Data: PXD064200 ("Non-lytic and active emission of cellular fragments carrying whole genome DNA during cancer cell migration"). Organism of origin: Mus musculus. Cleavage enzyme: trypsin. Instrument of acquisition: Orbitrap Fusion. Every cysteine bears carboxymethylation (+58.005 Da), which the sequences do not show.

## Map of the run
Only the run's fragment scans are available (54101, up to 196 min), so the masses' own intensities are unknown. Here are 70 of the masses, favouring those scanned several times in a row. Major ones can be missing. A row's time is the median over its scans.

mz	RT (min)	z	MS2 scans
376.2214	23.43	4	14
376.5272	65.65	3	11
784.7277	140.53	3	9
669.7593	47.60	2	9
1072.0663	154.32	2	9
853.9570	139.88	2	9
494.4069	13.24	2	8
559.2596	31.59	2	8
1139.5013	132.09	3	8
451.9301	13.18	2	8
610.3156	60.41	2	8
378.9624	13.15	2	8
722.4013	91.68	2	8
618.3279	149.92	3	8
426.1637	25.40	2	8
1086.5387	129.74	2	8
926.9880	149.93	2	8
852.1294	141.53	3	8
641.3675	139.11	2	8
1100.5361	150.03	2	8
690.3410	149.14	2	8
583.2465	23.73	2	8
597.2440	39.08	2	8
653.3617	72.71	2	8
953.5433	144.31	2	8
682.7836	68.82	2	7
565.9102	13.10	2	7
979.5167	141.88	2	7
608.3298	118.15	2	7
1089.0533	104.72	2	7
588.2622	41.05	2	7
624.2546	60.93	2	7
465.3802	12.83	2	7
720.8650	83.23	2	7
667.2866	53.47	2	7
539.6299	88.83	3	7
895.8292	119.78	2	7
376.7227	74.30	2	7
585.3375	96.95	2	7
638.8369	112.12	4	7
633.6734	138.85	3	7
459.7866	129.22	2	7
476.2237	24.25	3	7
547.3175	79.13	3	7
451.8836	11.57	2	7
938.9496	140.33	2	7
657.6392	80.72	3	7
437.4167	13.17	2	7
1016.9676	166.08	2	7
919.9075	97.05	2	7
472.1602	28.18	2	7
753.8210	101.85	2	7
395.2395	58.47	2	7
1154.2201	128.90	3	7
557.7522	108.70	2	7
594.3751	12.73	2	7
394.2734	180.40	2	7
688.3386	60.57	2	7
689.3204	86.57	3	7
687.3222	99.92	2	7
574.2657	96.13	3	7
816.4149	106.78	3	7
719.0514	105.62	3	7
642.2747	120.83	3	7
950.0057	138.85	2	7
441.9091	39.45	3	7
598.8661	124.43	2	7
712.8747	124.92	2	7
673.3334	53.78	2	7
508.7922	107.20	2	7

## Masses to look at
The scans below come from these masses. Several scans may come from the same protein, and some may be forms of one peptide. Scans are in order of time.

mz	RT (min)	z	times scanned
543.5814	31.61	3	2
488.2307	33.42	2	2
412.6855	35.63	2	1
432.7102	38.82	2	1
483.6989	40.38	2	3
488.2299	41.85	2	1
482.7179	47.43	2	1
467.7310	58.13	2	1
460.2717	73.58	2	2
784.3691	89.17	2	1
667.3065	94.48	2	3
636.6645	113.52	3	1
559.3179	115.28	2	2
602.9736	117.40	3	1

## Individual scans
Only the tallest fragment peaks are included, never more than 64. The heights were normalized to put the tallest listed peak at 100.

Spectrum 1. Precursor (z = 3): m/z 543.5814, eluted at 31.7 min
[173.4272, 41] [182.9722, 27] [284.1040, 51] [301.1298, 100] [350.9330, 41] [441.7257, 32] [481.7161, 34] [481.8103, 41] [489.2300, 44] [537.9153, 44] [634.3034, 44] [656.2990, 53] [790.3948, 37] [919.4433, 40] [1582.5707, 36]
ID: YHQSGHEGVS(+27.99)SAVDK (0.20); else YHQSGHEGVSS(+27.99)AVDK (0.20); else another sequence or form (0.60)
The doubt is over which residue is modified.
Peak assignments (top candidate): b2 301.1298 | y14^3+ 489.2300 | parent-NH3^3+ 537.9153 | y6 634.3034 | y13-NH3^2+ 656.2990 | y8 790.3948 | y9 919.4433

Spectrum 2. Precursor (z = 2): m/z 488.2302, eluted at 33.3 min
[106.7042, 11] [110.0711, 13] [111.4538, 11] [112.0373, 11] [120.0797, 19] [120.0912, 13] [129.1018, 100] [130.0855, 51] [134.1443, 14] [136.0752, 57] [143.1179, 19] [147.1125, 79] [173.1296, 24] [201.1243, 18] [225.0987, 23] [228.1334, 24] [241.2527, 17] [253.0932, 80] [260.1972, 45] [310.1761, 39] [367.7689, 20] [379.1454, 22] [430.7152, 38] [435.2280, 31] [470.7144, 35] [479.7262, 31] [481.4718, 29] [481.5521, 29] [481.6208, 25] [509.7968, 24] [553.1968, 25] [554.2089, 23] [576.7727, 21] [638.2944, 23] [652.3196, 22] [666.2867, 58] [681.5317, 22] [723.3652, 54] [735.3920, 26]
ID: DHAS(+27.99)NIYK (0.85); else another sequence or form (0.15)
Peak assignments: imm(H) 110.0711 | y1-H2O 129.1018 | y1-NH3 130.0855 | imm(Y) 136.0752 | y1 147.1125 | a2 225.0987 | internal NI 228.1334 | b2 253.0932 | y2 310.1761 | y7^2+ 430.7152 | b5 553.1968 | y5 652.3196 | b6 666.2867 | y6 723.3652

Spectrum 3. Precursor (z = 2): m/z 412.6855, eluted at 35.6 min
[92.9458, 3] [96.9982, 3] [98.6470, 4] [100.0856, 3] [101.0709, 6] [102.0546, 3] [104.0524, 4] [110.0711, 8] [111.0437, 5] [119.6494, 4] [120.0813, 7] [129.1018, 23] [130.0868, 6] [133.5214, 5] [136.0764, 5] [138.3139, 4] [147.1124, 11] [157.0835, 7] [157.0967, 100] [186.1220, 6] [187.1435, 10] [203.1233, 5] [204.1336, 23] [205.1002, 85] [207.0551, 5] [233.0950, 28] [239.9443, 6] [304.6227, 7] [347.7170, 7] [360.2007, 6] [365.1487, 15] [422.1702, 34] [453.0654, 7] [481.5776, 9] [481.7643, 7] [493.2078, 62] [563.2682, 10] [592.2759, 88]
ID: TMVAGCGK (0.99)
Peak assignments: imm(M) 104.0524 | y1-H2O 129.1018 | y1-NH3 130.0868 | y1 147.1124 | y2-H2O 186.1220 | y2 204.1336 | a2 205.1002 | b2 233.0950 | y3 365.1487 | y4 422.1702 | y5 493.2078 | y6 592.2759

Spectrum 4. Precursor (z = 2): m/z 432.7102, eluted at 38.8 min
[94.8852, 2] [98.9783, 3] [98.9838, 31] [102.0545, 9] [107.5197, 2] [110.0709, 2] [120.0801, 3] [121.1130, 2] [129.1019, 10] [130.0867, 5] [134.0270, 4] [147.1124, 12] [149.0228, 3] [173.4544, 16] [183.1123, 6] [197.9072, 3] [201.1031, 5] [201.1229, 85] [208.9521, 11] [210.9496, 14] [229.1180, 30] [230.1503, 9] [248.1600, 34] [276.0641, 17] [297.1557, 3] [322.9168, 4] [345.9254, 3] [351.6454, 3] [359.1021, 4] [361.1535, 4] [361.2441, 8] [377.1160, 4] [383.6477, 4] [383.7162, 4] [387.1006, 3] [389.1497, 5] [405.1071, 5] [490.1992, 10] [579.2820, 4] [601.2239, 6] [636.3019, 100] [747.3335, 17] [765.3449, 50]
ID: VEGGCITK (0.99)
Peak assignments: imm(E) 102.0545 | y1-H2O 129.1019 | y1-NH3 130.0867 | y1 147.1124 | a2 201.1229 | b2 229.1180 | y2-H2O 230.1503 | y2 248.1600 | internal GGC 276.0641 | y3 361.2441 | internal GGCI 389.1497 | internal EGGC 405.1071 | y5 579.2820 | y6 636.3019 | y7-H2O 747.3335 | y7 765.3449

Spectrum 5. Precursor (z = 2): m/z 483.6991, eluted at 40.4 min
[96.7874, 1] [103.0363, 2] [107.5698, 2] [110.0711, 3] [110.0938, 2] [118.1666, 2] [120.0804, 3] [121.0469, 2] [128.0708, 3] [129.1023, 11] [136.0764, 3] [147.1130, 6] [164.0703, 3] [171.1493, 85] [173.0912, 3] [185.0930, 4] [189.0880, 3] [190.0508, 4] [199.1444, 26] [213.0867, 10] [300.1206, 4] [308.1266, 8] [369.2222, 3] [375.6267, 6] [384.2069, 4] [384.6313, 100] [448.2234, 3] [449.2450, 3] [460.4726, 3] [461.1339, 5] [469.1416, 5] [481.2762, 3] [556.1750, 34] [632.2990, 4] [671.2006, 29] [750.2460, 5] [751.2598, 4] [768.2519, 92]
ID: VVPDSCCK (0.99)
Peak assignments: y1-H2O 129.1023 | y1 147.1130 | a2 171.1493 | internal PD-CO 185.0930 | b2 199.1444 | internal PD 213.0867 | internal PDS 300.1206 | y2 308.1266 | y6-H2O^2+ 375.6267 | y6^2+ 384.6313 | internal PDSC 461.1339 | y3 469.1416 | y4 556.1750 | y5 671.2006 | y6-H2O 750.2460 | y6 768.2519

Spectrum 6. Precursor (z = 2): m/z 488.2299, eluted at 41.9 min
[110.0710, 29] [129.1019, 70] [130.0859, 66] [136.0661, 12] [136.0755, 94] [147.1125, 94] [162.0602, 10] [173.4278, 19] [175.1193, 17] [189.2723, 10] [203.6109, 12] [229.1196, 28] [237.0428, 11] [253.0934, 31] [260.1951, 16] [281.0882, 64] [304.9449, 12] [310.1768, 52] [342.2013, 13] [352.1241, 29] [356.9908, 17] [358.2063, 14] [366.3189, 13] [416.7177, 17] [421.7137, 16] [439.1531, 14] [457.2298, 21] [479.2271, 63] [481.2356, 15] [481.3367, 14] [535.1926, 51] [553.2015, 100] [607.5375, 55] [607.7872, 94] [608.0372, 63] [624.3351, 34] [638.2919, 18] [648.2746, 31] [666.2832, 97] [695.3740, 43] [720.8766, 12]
Same precursor as scan 2, but 9 min later. A modification may sit on another residue here, which would move the fragments between the two sites. Shared peaks include scan 2's b5, b6, y1 and y2.
ID: (+27.99)-DHASNIYK (0.90)
Peak assignments: imm(H) 110.0710 | y1-H2O 129.1019 | y1-NH3 130.0859 | imm(Y) 136.0755 | y1 147.1125 | a2 253.0934 | b2 281.0882 | y2 310.1768 | b3 352.1241 | y7^2+ 416.7177 | b4 439.1531 | parent-H2O^2+ 479.2271 | b5-H2O 535.1926 | b5 553.2015 | y5 624.3351 | a6 638.2919 | b6-H2O 648.2746 | b6 666.2832 | y6 695.3740

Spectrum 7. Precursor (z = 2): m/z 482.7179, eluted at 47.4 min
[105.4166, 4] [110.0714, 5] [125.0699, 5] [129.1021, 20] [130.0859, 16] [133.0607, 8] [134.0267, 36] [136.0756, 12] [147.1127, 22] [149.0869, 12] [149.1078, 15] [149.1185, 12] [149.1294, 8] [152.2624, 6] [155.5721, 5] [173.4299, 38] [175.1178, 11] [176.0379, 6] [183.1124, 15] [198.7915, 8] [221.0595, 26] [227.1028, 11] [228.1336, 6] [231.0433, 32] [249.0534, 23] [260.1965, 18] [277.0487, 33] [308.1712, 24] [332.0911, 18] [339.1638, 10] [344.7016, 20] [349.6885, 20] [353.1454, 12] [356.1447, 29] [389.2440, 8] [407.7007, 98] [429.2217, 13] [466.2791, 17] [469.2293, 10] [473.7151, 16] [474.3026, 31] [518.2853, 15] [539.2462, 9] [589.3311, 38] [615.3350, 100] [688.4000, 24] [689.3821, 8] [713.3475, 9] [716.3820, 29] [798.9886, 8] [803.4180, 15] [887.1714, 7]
ID: CSTPEEIK (0.99)
Peak assignments: y1-H2O 129.1021 | y1-NH3 130.0859 | a1 134.0267 | y1 147.1127 | a2 221.0595 | internal PE 227.1028 | b2-H2O 231.0433 | b2 249.0534 | y2 260.1965 | y5^2+ 308.1712 | b3-H2O 332.0911 | y6-H2O^2+ 349.6885 | internal PEE 356.1447 | y3 389.2440 | internal PEEI 469.2293 | parent-H2O^2+ 473.7151 | y4 518.2853 | y5 615.3350 | y6 716.3820 | y7 803.4180

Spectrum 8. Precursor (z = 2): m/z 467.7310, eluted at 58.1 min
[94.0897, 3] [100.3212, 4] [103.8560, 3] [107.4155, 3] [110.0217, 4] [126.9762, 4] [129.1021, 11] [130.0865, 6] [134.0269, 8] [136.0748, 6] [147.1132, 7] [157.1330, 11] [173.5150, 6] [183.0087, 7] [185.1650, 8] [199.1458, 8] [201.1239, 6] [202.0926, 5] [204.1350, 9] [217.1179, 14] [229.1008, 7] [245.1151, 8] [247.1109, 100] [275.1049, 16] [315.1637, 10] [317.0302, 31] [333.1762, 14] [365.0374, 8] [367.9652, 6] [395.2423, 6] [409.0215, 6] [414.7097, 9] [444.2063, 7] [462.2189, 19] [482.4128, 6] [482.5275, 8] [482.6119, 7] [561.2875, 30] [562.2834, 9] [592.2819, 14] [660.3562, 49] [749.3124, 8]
ID: CIVVEEGK (0.99)
Peak assignments: y1-H2O 129.1021 | y1-NH3 130.0865 | a1 134.0269 | y1 147.1132 | internal VV 199.1458 | y2 204.1350 | a2 247.1109 | b2 275.1049 | y3-H2O 315.1637 | y3 333.1762 | y4-H2O 444.2063 | y4 462.2189 | y5 561.2875 | y6 660.3562

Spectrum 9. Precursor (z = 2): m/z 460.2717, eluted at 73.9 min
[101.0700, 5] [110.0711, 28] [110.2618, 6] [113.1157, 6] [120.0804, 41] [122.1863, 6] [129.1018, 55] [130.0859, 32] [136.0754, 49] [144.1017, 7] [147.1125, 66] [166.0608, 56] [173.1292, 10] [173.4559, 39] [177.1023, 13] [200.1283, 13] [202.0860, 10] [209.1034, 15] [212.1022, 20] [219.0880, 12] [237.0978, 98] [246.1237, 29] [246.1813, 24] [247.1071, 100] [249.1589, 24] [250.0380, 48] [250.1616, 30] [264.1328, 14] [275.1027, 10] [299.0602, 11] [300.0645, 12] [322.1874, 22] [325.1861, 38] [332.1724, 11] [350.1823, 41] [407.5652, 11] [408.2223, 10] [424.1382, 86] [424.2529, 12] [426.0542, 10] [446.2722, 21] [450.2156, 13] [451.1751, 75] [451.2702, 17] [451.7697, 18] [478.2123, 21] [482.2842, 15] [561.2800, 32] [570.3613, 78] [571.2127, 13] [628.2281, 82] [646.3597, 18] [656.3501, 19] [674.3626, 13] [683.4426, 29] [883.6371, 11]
ID: (+27.99)-HAIPNLVK (0.90)
Peak assignments: imm(H) 110.0711 | y1-H2O 129.1018 | y1-NH3 130.0859 | y1 147.1125 | b1 166.0608 | a2 209.1034 | b2-H2O 219.0880 | b2 237.0978 | y2 246.1813 | a3 322.1874 | internal IPN 325.1861 | b3-H2O 332.1724 | b3 350.1823 | internal PNLV 424.2529 | parent-H2O^2+ 451.2702 | parent-H2O^2+ isotope 451.7697 | b5 561.2800 | y5 570.3613 | b6-H2O 656.3501 | b6 674.3626 | y6 683.4426

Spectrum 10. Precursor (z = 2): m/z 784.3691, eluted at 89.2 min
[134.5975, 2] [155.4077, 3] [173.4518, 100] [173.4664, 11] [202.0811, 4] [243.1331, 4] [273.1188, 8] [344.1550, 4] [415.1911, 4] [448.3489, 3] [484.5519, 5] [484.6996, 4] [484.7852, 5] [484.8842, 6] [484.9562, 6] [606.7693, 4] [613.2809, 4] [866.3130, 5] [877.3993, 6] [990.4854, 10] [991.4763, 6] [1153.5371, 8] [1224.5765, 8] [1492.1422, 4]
ID: SNAAAYLQHLCYR (0.99)
Peak assignments: b2 202.0811 | b3 273.1188 | b4 344.1550 | b5 415.1911 | b11-H2O^2+ 606.7693 | y6 877.3993 | y7 990.4854 | y8 1153.5371 | y9 1224.5765

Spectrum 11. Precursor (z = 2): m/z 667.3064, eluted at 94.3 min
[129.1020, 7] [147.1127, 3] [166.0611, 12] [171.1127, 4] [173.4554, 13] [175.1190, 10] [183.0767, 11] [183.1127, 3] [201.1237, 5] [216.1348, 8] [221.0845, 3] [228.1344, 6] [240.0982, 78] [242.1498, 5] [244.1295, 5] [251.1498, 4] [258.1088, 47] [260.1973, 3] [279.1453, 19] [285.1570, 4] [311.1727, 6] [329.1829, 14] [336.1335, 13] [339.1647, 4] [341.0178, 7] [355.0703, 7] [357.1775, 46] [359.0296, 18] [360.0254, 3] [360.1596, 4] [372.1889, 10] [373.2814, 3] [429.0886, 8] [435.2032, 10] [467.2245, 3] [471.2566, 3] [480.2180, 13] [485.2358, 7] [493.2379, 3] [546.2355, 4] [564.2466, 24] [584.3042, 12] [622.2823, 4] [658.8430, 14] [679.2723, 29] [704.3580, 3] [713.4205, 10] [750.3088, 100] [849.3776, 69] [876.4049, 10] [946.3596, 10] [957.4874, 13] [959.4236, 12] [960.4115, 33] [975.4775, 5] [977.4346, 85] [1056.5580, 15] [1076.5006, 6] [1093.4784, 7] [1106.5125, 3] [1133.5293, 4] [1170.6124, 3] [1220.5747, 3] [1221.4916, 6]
ID: (+42.01)-ASGVQVADEVCR (0.99)
Peak assignments: internal VA 171.1127 | y1 175.1190 | b2-H2O 183.0767 | internal VQ 228.1344 | b3-H2O 240.0982 | internal SGV 244.1295 | b3 258.1088 | internal GVQ 285.1570 | a4 329.1829 | y2 336.1335 | b4-H2O 339.1647 | b4 357.1775 | internal SGVQ 372.1889 | y3 435.2032 | b5-H2O 467.2245 | y8-H2O^2+ 480.2180 | b5 485.2358 | y4-H2O 546.2355 | y4 564.2466 | b6 584.3042 | y5 679.2723 | y6 750.3088 | y7 849.3776 | y8-H2O 959.4236 | y8-NH3 960.4115 | y8 977.4346 | y9 1076.5006 | y10 1133.5293

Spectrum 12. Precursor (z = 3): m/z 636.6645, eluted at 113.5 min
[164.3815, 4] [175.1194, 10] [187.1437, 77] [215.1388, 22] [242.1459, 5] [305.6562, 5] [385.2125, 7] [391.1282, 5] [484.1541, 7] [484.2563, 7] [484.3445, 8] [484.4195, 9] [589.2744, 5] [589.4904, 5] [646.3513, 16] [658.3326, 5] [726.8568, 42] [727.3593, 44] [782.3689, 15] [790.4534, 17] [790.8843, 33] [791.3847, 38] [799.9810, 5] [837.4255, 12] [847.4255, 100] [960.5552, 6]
ID: TILQCALNRPAFFAER (0.90)
Peak assignments: y1 175.1194 | a2 187.1437 | b2 215.1388 | y11^2+ 646.3513 | y12^2+ 726.8568 | y12^2+ isotope 727.3593 | y13-NH3^2+ 782.3689 | y13^2+ 790.8843 | y13^2+ isotope 791.3847 | y7 837.4255 | y14^2+ 847.4255

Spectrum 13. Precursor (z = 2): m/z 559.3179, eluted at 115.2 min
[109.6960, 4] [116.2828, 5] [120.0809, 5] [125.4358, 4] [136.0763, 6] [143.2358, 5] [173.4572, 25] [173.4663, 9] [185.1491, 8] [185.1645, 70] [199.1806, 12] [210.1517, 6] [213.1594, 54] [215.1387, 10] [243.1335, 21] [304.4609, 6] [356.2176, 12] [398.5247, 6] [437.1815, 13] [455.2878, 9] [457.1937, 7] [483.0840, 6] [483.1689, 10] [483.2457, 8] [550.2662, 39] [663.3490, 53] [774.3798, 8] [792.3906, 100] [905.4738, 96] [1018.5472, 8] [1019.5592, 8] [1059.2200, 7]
ID: VLIEILCTR (0.99)
Peak assignments: a2 185.1645 | b2 213.1594 | internal IE-CO 215.1387 | internal IE 243.1335 | internal LIE 356.2176 | y3 437.1815 | b4 455.2878 | y4 550.2662 | y5 663.3490 | y6-H2O 774.3798 | y6 792.3906 | y7 905.4738

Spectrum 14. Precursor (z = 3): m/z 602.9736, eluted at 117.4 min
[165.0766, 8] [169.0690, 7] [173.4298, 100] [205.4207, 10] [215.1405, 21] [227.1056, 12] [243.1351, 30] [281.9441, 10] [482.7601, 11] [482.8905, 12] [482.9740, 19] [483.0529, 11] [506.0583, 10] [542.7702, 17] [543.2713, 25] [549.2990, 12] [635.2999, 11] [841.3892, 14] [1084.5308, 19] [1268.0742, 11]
ID: unassigned

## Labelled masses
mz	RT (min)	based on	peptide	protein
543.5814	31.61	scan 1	YHQSGHEGVS(+27.99)SAVDK (only a guess)	Cd151, if the peptide is right
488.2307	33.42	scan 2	DHAS(+27.99)NIYK	Cd151
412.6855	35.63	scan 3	TMVAGCGK	Cd151
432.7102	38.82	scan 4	VEGGCITK	Cd151
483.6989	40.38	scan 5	VVPDSCCK	Cd151
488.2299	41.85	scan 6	(+27.99)-DHASNIYK	Cd151
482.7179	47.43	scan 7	CSTPEEIK	Dstn
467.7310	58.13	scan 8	CIVVEEGK	Dstn
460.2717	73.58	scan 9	(+27.99)-HAIPNLVK	Ctnnd1
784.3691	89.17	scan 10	SNAAAYLQHLCYR	Ctnnd1
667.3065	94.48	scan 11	(+42.01)-ASGVQVADEVCR	Dstn
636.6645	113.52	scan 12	TILQCALNRPAFFAER	Anxa7
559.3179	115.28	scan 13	VLIEILCTR	Anxa7
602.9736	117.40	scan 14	unknown	-

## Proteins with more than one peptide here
- Scans 2, 3, 4, 5 and 6: 4 peptides of CD151 antigen (Cd151, O35566). These scans cover residues 179-194 and 196-211 of its 253 residues. Scan 1 may belong here too.
- Scans 7, 8 and 11: 3 peptides of Destrin (Dstn, Q9R0P5). These scans cover residues 2-13, 23-30 and 46-53 of its 165 residues.
- Scans 9 and 10: 2 peptides of Catenin delta-1 (Ctnnd1, P30999). These scans cover residues 384-396 and 750-757 of its 938 residues.
- Scans 12 and 13: 2 peptides of Annexin A7 (Anxa7, Q07076). These scans cover residues 254-262 and 384-399 of its 463 residues.